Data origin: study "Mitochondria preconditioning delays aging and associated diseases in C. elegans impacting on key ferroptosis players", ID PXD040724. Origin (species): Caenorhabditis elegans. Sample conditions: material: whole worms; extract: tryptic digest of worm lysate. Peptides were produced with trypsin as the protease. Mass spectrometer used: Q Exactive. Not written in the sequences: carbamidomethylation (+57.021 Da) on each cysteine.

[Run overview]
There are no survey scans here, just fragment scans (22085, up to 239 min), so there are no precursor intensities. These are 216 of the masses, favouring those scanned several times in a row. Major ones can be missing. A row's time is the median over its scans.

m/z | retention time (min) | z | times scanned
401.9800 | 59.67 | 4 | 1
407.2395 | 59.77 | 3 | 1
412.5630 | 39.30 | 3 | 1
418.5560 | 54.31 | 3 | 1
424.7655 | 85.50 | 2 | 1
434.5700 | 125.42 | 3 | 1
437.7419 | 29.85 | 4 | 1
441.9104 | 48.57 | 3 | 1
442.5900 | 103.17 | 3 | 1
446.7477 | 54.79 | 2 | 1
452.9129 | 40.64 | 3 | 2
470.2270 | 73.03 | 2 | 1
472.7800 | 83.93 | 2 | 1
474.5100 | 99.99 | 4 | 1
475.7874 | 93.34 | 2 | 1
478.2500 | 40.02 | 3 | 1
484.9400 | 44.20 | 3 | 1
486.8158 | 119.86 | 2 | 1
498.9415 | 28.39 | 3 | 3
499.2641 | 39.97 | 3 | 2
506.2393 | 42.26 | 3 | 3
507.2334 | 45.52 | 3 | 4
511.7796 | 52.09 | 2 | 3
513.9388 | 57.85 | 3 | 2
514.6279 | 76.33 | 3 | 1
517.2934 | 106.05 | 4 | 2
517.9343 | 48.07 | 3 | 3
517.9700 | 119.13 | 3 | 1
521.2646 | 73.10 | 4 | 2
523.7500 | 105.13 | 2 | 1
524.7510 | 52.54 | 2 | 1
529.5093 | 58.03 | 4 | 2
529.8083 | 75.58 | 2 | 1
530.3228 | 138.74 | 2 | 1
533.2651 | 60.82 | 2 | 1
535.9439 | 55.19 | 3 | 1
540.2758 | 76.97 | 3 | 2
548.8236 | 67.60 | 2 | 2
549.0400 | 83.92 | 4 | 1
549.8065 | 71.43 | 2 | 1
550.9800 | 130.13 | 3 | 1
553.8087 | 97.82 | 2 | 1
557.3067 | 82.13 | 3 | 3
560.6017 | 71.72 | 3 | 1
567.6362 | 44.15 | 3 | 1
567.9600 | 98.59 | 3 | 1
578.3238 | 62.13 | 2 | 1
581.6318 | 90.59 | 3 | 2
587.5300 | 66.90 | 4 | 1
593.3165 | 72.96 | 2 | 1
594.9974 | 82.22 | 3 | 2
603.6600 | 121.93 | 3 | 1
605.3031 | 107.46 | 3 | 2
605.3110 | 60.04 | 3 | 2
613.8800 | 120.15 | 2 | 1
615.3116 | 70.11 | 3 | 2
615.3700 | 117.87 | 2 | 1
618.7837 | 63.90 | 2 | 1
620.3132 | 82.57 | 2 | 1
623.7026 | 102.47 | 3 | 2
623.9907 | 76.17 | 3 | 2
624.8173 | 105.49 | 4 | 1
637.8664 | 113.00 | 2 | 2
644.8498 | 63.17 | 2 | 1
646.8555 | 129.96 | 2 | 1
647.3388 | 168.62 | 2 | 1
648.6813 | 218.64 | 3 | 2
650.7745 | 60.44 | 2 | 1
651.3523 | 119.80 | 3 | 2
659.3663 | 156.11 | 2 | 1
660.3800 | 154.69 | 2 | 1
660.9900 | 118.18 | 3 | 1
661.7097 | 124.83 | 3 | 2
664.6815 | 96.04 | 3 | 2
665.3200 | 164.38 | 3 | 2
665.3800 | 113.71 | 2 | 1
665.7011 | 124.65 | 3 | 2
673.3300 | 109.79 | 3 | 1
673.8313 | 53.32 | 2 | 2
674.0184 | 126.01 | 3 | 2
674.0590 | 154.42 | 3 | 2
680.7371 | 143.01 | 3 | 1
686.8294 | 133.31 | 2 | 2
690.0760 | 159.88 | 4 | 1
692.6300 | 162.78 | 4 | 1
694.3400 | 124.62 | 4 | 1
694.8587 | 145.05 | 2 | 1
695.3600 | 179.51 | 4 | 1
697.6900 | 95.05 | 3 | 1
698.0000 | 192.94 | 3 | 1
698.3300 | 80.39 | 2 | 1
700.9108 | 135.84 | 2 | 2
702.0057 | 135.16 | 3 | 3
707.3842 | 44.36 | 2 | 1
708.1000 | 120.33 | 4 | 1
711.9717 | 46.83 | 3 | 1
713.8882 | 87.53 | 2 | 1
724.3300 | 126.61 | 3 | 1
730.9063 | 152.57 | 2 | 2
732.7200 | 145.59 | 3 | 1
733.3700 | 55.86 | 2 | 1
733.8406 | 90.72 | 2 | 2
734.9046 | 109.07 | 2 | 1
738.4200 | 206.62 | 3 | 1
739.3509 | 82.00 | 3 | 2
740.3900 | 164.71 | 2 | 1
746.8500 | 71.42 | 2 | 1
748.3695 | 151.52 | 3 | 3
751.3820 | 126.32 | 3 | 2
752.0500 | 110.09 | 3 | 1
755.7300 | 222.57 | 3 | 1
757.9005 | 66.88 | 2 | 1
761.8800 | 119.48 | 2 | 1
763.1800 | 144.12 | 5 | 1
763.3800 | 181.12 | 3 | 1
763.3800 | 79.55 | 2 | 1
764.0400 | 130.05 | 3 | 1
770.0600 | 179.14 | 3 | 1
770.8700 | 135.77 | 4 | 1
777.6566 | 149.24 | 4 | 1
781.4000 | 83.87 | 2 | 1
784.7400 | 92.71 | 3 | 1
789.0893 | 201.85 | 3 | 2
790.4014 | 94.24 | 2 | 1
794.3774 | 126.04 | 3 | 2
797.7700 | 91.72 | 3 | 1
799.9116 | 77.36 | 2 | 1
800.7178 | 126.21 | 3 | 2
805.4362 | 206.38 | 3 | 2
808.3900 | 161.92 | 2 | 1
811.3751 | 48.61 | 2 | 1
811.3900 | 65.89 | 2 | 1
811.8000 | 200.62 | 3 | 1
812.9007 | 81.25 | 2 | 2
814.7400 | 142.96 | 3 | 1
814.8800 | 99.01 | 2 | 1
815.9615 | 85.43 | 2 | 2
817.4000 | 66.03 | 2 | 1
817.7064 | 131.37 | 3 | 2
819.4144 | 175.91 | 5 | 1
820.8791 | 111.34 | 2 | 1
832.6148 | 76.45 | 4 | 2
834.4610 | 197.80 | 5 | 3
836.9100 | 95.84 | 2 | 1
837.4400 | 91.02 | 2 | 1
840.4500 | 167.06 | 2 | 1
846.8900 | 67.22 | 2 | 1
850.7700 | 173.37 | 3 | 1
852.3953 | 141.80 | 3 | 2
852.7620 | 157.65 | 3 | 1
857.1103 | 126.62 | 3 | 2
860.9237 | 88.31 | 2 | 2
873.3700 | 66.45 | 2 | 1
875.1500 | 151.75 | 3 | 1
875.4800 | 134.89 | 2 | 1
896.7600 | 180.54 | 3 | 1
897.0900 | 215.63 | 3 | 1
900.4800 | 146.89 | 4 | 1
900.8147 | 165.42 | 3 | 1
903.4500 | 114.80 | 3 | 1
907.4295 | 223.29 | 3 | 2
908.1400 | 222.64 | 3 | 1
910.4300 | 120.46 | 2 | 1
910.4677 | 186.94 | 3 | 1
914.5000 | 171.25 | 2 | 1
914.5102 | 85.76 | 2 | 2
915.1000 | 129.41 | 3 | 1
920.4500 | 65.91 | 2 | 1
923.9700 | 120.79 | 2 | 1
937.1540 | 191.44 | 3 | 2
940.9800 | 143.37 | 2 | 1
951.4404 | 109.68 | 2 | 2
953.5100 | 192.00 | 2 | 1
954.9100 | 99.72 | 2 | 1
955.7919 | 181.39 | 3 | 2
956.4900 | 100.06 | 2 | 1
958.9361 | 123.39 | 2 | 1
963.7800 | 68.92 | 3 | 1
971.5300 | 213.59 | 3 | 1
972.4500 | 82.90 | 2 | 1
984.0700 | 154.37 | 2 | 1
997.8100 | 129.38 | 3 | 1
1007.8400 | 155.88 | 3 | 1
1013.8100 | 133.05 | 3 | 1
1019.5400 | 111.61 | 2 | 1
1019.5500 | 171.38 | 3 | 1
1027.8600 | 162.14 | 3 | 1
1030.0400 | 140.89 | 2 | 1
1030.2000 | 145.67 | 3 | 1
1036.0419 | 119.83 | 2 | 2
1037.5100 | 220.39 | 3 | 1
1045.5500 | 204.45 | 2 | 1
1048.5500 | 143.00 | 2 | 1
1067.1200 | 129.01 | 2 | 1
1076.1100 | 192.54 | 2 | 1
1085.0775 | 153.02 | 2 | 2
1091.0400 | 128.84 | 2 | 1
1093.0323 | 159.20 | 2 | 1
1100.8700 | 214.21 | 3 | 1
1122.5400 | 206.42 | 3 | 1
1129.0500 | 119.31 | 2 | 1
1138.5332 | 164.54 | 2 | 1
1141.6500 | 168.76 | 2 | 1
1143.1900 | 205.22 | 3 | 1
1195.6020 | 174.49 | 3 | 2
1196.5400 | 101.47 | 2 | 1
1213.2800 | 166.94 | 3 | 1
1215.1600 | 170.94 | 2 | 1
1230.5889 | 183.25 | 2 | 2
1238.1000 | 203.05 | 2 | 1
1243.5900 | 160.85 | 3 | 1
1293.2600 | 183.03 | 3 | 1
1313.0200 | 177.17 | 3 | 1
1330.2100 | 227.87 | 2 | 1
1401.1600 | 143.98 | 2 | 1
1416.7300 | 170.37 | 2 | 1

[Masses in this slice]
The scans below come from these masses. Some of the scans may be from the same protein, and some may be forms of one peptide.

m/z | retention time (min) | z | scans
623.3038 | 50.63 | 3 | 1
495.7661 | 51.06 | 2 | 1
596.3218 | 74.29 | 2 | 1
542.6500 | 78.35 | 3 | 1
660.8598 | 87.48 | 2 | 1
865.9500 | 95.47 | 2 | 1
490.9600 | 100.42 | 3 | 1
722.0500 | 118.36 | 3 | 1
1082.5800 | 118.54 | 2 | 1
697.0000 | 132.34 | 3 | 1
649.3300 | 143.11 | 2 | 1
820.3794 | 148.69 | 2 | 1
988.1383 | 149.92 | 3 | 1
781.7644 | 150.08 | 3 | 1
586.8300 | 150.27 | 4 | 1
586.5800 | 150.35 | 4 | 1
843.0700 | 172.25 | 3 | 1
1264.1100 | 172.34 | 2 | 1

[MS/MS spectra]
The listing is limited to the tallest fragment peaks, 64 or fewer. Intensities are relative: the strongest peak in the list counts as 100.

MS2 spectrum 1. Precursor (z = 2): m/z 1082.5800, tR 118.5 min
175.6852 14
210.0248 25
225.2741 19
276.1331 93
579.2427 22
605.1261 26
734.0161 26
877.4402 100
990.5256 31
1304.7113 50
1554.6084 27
Possible identities:
* FQLANADVVSKLPTNFEAAK at M+1, weak
Protein: ATP synthase-coupling factor 6, mitochondrial (atp-4, O16517), if the peptide is right
Interpreted peaks:
m/z 877.44: y8
m/z 276.13: b2
m/z 1304.71: y12
m/z 990.53: y9

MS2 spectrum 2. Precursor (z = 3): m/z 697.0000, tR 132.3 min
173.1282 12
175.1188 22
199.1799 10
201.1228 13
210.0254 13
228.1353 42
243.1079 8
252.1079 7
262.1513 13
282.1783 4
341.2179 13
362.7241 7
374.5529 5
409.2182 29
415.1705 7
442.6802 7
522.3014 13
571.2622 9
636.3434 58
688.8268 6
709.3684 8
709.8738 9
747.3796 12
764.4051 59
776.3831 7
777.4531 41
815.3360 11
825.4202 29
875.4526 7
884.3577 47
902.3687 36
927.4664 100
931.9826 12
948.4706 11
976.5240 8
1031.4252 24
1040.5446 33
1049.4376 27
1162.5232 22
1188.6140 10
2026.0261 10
Possible identities:
* NHYGVDESFLYQNLFSR, very strong
Protein: tRNA (cytosine(34)-C(5))-methyltransferase (nsun-2, Q9BL15)
Interpreted peaks:
m/z 927.47: y7
m/z 764.41: y6
m/z 636.34: y5
m/z 884.36: b8-18
m/z 228.14: NL internal
m/z 902.37: b8
m/z 1040.54: y8
m/z 409.22: y3
m/z 1049.44: b9
m/z 1031.43: b9-18
m/z 1162.52: b10
m/z 175.12: y1
m/z 522.30: y4
m/z 262.15: y2
m/z 747.38: y6-17
m/z 815.34: b7
m/z 571.26: b5
m/z 243.11: QN internal
m/z 252.11: b2
m/z 442.68: b8-18^2
m/z 415.17: b3

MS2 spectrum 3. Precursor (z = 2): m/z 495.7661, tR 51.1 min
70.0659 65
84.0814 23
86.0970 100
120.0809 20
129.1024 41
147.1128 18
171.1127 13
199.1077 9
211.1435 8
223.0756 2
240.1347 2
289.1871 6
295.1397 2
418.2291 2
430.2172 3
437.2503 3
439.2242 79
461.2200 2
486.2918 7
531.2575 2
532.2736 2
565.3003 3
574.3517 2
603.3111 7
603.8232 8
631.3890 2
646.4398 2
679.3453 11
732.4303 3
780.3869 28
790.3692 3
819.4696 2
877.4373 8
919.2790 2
Possible identities:
* LPTNFEAAK, very strong
Protein: ATP synthase-coupling factor 6, mitochondrial (atp-4, O16517)
Interpreted peaks:
m/z 86.10: Imm-L/I
m/z 439.22: y8^2
m/z 70.07: Imm-P
m/z 129.10: y1-18
m/z 780.39: y7
m/z 84.08: Imm-K-17
m/z 120.08: Imm-F
m/z 147.11: y1
m/z 171.11: PT-28 internal
m/z 679.35: y6
m/z 199.11: PT internal
m/z 211.14: b2
m/z 877.44: y8
m/z 289.19: y3
m/z 430.22: y8-18^2
m/z 565.30: y5
m/z 418.23: y4

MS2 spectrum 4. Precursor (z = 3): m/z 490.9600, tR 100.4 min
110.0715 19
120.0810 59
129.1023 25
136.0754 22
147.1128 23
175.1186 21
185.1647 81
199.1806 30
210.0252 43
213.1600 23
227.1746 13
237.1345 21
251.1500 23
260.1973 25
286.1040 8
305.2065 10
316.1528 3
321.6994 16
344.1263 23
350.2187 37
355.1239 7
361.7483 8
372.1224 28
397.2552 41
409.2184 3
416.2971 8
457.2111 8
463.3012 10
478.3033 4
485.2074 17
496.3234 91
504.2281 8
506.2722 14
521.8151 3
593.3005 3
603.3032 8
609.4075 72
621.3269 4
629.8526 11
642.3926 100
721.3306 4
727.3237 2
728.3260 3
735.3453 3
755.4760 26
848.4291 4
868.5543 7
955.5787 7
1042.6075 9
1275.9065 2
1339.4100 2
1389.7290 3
Possible identities:
* LVDTSSLLPELKR, strong
Protein: tRNA (cytosine(34)-C(5))-methyltransferase (nsun-2, Q9BL15)
Interpreted peaks:
m/z 642.39: y5
m/z 185.16: a2
m/z 755.48: y6
m/z 213.16: b2
m/z 175.12: y1
m/z 321.70: y5^2
m/z 629.85: y11^2
m/z 416.30: y3
m/z 603.30: b6
m/z 868.55: y7
m/z 478.30: y8^2
m/z 521.82: y9^2

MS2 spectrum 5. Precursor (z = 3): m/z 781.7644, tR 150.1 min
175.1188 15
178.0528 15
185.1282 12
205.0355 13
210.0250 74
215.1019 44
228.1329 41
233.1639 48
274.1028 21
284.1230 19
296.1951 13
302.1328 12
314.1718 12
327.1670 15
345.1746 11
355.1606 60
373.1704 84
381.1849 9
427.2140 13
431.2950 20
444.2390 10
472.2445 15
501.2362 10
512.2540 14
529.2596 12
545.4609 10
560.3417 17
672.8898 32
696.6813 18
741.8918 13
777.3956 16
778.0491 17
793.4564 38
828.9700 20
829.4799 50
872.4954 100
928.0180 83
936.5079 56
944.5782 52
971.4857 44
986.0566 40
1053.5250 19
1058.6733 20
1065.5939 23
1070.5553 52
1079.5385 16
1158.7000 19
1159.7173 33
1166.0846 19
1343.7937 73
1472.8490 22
Possible identities:
* VDSAVQSALEGQTLASLLEGVKK, very strong
Protein: ATP synthase-coupling factor 6, mitochondrial (atp-4, O16517)
Interpreted peaks:
m/z 872.50: y17^2
m/z 373.17: b4
m/z 928.02: y18-17^2
m/z 1343.79: y13
m/z 355.16: b4-18
m/z 936.51: y18^2
m/z 944.58: y9
m/z 215.10: b2
m/z 228.13: VQ internal
m/z 986.06: y19^2
m/z 793.46: y15^2
m/z 1472.85: y14
m/z 274.10: DSA internal
m/z 828.97: y16^2
m/z 431.30: y4
m/z 1158.70: y11
m/z 284.12: b3-18
m/z 560.34: y5
m/z 472.24: b5
m/z 185.13: AL internal
m/z 314.17: ALE internal
m/z 302.13: b3
m/z 345.17: a4

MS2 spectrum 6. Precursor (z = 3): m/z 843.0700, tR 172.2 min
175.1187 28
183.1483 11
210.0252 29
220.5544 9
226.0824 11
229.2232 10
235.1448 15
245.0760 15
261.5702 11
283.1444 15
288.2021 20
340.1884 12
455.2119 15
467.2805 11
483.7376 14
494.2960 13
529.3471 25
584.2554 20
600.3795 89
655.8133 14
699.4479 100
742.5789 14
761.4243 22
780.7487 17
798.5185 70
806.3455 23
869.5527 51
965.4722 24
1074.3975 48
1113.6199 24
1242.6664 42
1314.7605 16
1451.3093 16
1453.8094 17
Possible identities:
* MVYSTCSMNPIEDEAVVAQLLR at M+1, strong
* MVYSTCSMN[Deamidated]PIEDEAVVAQLLR, very weak
A deamidated peptide is hard to tell from a heavier isotope of the unmodified one.
Protein: tRNA (cytosine(34)-C(5))-methyltransferase (nsun-2, Q9BL15)
Interpreted peaks, assuming the first:
m/z 699.45: y6
m/z 600.38: y5
m/z 798.52: y7
m/z 869.55: y8
m/z 1074.40: b9
m/z 1242.67: y11
m/z 175.12: y1
m/z 529.35: y4
m/z 1113.62: y10
m/z 584.26: PIEDE internal
m/z 288.20: y2
m/z 245.08: ED internal
m/z 455.21: PIED internal

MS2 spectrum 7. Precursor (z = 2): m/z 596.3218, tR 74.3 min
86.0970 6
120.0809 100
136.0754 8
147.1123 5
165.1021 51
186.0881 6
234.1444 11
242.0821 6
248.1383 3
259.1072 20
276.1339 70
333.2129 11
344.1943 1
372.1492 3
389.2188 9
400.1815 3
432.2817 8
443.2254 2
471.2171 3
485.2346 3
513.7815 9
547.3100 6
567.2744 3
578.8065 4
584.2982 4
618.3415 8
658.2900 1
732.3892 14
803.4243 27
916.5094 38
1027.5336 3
Possible identities:
* FQLANADVVSK, very strong
Protein: ATP synthase-coupling factor 6, mitochondrial (atp-4, O16517)
Interpreted peaks:
m/z 120.08: Imm-F
m/z 276.13: b2
m/z 916.51: y9
m/z 803.42: y8
m/z 259.11: b2-17
m/z 732.39: y7
m/z 333.21: y3
m/z 234.14: y2
m/z 513.78: y10-18^2
m/z 389.22: b3
m/z 432.28: y4
m/z 618.34: y6
m/z 547.31: y5
m/z 86.10: Imm-L/I
m/z 186.09: AN internal
m/z 147.11: y1
m/z 400.18: NADV internal
m/z 372.15: ANAD internal
m/z 248.14: a2
m/z 443.23: b4-17

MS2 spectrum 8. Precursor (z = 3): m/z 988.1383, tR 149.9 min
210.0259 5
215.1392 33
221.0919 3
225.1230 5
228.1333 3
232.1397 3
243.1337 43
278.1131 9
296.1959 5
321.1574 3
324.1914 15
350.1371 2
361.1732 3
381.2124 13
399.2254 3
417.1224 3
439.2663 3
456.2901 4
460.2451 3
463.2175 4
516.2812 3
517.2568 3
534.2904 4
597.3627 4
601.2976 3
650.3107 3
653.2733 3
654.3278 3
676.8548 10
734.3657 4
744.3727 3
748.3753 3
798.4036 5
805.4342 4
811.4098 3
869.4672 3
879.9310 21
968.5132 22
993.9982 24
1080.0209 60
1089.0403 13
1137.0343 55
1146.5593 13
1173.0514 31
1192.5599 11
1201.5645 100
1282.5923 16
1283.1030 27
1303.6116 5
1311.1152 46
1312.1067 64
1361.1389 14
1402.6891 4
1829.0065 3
Possible identities:
* ELVGYGANGDN[Deamidated]IYQDRLDYWYPAIR, strong
Protein: Cytochrome c oxidase subunit 4 (cox-4, Q9U329)
Interpreted peaks:
m/z 1080.02: y17^2
m/z 1137.03: y18^2
m/z 1311.12: y22^2
m/z 243.13: b2
m/z 215.14: a2
m/z 1283.10: y21^2+i
m/z 994.00: y15^2
m/z 968.51: y7
m/z 879.93: y13^2
m/z 1282.59: y21^2
m/z 324.19: b3-18
m/z 381.21: b4-18
m/z 1192.56: y20-17^2
m/z 676.85: y10^2
m/z 278.11: GYG internal
m/z 798.40: y12^2
m/z 225.12: b2-18
m/z 734.37: y11^2
m/z 456.29: y4
m/z 805.43: y6
m/z 601.30: b6-18
m/z 221.09: GY internal
m/z 399.23: b4
m/z 439.27: y4-17

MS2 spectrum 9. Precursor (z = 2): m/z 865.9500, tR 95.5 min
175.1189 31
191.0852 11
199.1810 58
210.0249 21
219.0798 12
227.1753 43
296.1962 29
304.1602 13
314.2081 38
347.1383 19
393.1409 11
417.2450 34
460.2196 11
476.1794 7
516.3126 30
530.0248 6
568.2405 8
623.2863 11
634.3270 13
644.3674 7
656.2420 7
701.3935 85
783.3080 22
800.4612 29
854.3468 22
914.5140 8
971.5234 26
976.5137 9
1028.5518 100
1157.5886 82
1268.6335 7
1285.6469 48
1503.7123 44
Possible identities:
* IISMQEGGNVGQVLER at M+1, strong
Protein: Probable arginine kinase F46H5.3 (F46H5.3, Q10454)
Interpreted peaks:
m/z 1028.55: y10
m/z 701.39: y6
m/z 1157.59: y11
m/z 199.18: a2
m/z 1285.65: y12
m/z 1503.71: y14
m/z 227.18: b2
m/z 314.21: b3
m/z 417.25: y3
m/z 175.12: y1
m/z 516.31: y4
m/z 296.20: b3-18
m/z 800.46: y7
m/z 971.52: y9
m/z 347.14: SMQ internal
m/z 304.16: y2
m/z 634.33: y12-18^2
m/z 219.08: SM internal
m/z 460.22: ISMQ internal
m/z 191.09: SM-28 internal
m/z 476.18: SMQE internal
m/z 644.37: y5

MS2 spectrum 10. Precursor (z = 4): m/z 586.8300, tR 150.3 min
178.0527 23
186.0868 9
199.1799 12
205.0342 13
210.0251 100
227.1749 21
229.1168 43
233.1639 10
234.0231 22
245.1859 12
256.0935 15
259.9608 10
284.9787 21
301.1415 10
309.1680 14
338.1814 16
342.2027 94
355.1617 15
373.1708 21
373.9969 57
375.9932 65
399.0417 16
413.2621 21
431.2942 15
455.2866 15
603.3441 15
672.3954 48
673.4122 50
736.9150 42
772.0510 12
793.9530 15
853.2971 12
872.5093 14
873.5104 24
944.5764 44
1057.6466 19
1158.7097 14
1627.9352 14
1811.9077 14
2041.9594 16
Possible identities:
* VDSAVQSALEGQTLASLLEGVKK at M+1, strong
Protein: ATP synthase-coupling factor 6, mitochondrial (atp-4, O16517)
Interpreted peaks:
m/z 673.41: y6
m/z 672.40: y13^2
m/z 944.58: y9
m/z 736.92: y14^2
m/z 373.17: b4
m/z 1057.65: y10
m/z 431.29: y4
m/z 355.16: b4-18
m/z 1158.71: y11
m/z 872.51: y17^2

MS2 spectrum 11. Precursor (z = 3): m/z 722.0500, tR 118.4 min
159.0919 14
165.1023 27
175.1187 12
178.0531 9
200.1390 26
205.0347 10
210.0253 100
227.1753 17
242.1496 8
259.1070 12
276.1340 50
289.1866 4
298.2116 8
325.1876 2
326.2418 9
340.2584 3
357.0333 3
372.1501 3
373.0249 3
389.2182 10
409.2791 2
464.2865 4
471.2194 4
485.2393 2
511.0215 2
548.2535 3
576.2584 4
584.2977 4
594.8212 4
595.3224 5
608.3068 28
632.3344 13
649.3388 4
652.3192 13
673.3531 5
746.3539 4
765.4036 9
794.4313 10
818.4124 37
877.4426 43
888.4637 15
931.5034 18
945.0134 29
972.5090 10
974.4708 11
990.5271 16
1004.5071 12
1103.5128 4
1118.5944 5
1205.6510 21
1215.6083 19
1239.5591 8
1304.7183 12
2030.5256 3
Possible identities:
* FQLAN[Deamidated]ADVVSKLPTNFEAAK, strong
Protein: ATP synthase-coupling factor 6, mitochondrial (atp-4, O16517)
Interpreted peaks:
m/z 276.13: b2
m/z 877.44: y8
m/z 945.01: y18^2
m/z 200.14: y2-18
m/z 1205.65: y11
m/z 990.53: y9
m/z 888.46: y17^2
m/z 1304.72: y12
m/z 259.11: b2-17
m/z 972.51: y9-18
m/z 389.22: b3
m/z 595.32: y11-17^2+i
m/z 289.19: y3
m/z 594.82: y11-17^2

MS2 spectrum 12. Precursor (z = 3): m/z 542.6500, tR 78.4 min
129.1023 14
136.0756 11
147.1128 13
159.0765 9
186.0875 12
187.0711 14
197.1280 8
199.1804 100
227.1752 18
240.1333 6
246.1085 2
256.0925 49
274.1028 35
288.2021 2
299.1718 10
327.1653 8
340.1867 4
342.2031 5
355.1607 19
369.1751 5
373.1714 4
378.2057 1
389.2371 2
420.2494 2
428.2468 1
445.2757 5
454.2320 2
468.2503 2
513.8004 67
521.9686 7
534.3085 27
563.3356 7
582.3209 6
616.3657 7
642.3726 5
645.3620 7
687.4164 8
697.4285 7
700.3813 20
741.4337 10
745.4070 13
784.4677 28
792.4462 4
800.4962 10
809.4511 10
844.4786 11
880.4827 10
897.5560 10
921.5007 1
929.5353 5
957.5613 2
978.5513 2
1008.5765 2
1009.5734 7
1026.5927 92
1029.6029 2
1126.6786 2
Possible identities: not identified

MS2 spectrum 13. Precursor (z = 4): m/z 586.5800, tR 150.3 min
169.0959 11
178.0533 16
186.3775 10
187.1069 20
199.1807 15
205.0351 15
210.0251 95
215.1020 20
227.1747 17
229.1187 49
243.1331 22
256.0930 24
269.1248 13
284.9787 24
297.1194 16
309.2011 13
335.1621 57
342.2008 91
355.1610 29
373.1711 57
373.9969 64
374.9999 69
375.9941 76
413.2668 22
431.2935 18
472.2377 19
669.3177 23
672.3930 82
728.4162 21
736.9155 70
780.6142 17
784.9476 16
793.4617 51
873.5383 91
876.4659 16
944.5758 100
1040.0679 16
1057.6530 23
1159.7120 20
Same neutral mass as scan 5, in a different charge state and at about the same time. Shared peaks include that scan's b2, b4, b5, y4, y9 and y15^2.
Possible identities:
* VDSAVQSALEGQTLASLLEGVKK, strong
Protein: ATP synthase-coupling factor 6, mitochondrial (atp-4, O16517)
Interpreted peaks:
m/z 944.58: y9
m/z 873.54: y8
m/z 672.39: y13^2
m/z 736.92: y14^2
m/z 373.17: b4
m/z 793.46: y15^2
m/z 355.16: b4-18
m/z 1057.65: y10
m/z 669.32: b7-18
m/z 243.13: LE internal
m/z 187.11: a2
m/z 215.10: b2
m/z 472.24: b5
m/z 431.29: y4
m/z 227.17: LL internal
m/z 784.95: y15-17^2
m/z 199.18: LL-28 internal

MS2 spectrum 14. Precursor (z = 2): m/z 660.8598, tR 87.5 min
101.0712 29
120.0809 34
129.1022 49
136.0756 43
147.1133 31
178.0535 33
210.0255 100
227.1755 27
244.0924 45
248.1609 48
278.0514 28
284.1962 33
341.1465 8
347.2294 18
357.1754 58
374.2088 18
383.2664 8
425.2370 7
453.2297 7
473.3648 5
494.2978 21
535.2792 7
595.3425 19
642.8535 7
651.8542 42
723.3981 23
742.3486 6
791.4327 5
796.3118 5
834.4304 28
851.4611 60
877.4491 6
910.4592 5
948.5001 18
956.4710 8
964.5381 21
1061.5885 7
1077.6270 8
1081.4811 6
Possible identities:
* QDLIQQTFVTK, very strong
Protein: ATP synthase-coupling factor 6, mitochondrial (atp-4, O16517)
Interpreted peaks:
m/z 851.46: y7
m/z 357.18: b3
m/z 129.10: y1-18
m/z 248.16: y2
m/z 244.09: b2
m/z 651.85: p-18^2
m/z 120.08: Imm-F
m/z 147.11: y1
m/z 101.07: a1
m/z 834.43: y7-17
m/z 227.18: LI internal
m/z 723.40: y6
m/z 494.30: y4
m/z 964.54: y8
m/z 595.34: y5
m/z 347.23: y3
m/z 956.47: b8-18
m/z 1077.63: y9
m/z 453.23: b4-17

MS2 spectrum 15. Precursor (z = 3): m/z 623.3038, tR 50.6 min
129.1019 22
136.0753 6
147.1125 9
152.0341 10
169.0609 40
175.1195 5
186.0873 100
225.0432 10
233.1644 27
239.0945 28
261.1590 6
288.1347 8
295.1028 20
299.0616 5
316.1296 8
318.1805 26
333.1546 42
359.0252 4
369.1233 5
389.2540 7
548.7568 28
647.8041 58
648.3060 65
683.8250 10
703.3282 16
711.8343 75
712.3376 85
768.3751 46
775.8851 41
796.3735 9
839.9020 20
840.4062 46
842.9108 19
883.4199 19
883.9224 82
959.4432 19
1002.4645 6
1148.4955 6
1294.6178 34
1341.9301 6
Possible identities:
* GQFLGAPTHYDYENKK, very strong
Protein: Cytochrome c oxidase subunit 4 (cox-4, Q9U329)
Interpreted peaks:
m/z 186.09: b2
m/z 712.34: y12^2+i
m/z 711.83: y12^2
m/z 648.31: y10^2+i
m/z 647.80: y10^2
m/z 768.38: y13^2
m/z 333.15: b3
m/z 169.06: b2-17
m/z 548.76: y8^2
m/z 233.16: FL-28 internal
m/z 318.18: FLG internal
m/z 129.10: y1-18
m/z 959.44: y7
m/z 703.33: y12-17^2
m/z 796.37: y6
m/z 147.11: y1
m/z 316.13: b3-17
m/z 389.25: y3
m/z 261.16: FL internal
m/z 136.08: Imm-Y

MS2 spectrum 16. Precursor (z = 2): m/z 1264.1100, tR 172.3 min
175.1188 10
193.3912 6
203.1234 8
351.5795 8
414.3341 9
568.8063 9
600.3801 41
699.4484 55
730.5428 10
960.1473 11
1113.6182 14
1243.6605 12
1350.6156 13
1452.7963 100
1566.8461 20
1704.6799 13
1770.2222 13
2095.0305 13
Possible identities:
* MVYSTCSMNPIEDEAVVAQLLR at M+1, strong
Protein: tRNA (cytosine(34)-C(5))-methyltransferase (nsun-2, Q9BL15)
Interpreted peaks:
m/z 1452.80: y13
m/z 699.45: y6
m/z 600.38: y5
m/z 1566.85: y14
m/z 1113.62: y10
m/z 175.12: y1
m/z 203.12: a2

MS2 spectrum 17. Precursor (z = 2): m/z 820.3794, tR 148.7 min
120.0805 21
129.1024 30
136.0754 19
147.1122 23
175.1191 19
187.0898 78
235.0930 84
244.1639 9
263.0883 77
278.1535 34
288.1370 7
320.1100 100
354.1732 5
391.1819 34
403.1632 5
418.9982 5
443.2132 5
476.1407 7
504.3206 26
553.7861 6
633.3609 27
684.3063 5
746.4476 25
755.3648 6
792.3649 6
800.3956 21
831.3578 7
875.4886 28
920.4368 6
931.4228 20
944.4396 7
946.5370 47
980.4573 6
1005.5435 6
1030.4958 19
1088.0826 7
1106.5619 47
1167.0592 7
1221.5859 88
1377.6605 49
Possible identities:
* MMGVDCAEIELLMK, very strong
Protein: tRNA (cytosine(34)-C(5))-methyltransferase (nsun-2, Q9BL15)
Interpreted peaks:
m/z 320.11: b3
m/z 1221.59: y10
m/z 235.09: a2
m/z 263.09: b2
m/z 1377.66: y12
m/z 946.54: y8
m/z 1106.56: y9
m/z 278.15: y2
m/z 129.10: y1-18
m/z 875.49: y7
m/z 633.36: y5
m/z 504.32: y4
m/z 746.45: y6
m/z 147.11: y1
m/z 476.14: DCAE internal
m/z 288.14: MGV internal
m/z 553.79: y9^2
m/z 443.21: AEIE internal
m/z 403.16: MGVD internal

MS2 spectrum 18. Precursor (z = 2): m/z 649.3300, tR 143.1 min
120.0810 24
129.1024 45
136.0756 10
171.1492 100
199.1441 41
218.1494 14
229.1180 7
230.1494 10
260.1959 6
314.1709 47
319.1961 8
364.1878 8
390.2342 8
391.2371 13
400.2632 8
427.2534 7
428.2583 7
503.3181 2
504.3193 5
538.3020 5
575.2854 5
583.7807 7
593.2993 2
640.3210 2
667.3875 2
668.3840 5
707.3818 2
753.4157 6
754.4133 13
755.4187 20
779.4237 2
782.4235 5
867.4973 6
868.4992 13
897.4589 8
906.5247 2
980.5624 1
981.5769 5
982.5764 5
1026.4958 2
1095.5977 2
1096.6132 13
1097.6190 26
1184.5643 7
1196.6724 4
Possible identities:
* IGTEDMLFMLK, strong
Protein: tRNA (cytosine(34)-C(5))-methyltransferase (nsun-2, Q9BL15)
Interpreted peaks:
m/z 129.10: y1-18
m/z 120.08: Imm-F
m/z 391.24: y3
m/z 897.46: y7
m/z 1184.56: y10
m/z 583.78: y10-18^2
m/z 260.20: y2
m/z 538.30: y4
m/z 782.42: y6
m/z 640.32: p-18^2
m/z 1026.50: y8

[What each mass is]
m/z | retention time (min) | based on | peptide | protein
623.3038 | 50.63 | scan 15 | GQFLGAPTHYDYENKK | cox-4
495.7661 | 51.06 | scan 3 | LPTNFEAAK | atp-4
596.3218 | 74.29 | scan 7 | FQLANADVVSK | atp-4
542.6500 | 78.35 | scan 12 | unknown | -
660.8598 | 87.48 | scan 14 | QDLIQQTFVTK | atp-4
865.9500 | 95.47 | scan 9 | IISMQEGGNVGQVLER at M+1 | F46H5.3
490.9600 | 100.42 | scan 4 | LVDTSSLLPELKR | nsun-2
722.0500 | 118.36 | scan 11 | FQLAN[Deamidated]ADVVSKLPTNFEAAK | atp-4
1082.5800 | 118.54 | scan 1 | FQLANADVVSKLPTNFEAAK at M+1 (uncertain) | atp-4, if the peptide is right
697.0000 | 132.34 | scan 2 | NHYGVDESFLYQNLFSR | nsun-2
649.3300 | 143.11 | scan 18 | IGTEDMLFMLK | nsun-2
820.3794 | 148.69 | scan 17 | MMGVDCAEIELLMK | nsun-2
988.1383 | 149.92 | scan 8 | ELVGYGANGDN[Deamidated]IYQDRLDYWYPAIR | cox-4
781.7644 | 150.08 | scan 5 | VDSAVQSALEGQTLASLLEGVKK | atp-4
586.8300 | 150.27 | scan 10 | VDSAVQSALEGQTLASLLEGVKK at M+1 | atp-4
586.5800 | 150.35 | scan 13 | VDSAVQSALEGQTLASLLEGVKK | atp-4
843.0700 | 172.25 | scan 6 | MVYSTCSMNPIEDEAVVAQLLR at M+1 | nsun-2
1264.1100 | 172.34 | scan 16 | MVYSTCSMNPIEDEAVVAQLLR at M+1 | nsun-2

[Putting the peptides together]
- Scans 2, 4, 6, 16, 17 and 18: 5 peptides of tRNA (cytosine(34)-C(5))-methyltransferase (nsun-2, Q9BL15). These scans cover residues 305-326, 334-346, 460-476, 549-559 and 618-631 of its 684 residues.
- Scans 3, 5, 7, 10, 11, 13 and 14: 5 peptides of ATP synthase-coupling factor 6, mitochondrial (atp-4, O16517). These scans cover residues 19-29 and 62-104 of its 129 residues. Scan 1 may belong here too.
- Scans 8 and 15: 2 peptides of Cytochrome c oxidase subunit 4 (cox-4, Q9U329). These scans cover residues 34-58 and 158-173 of its 175 residues.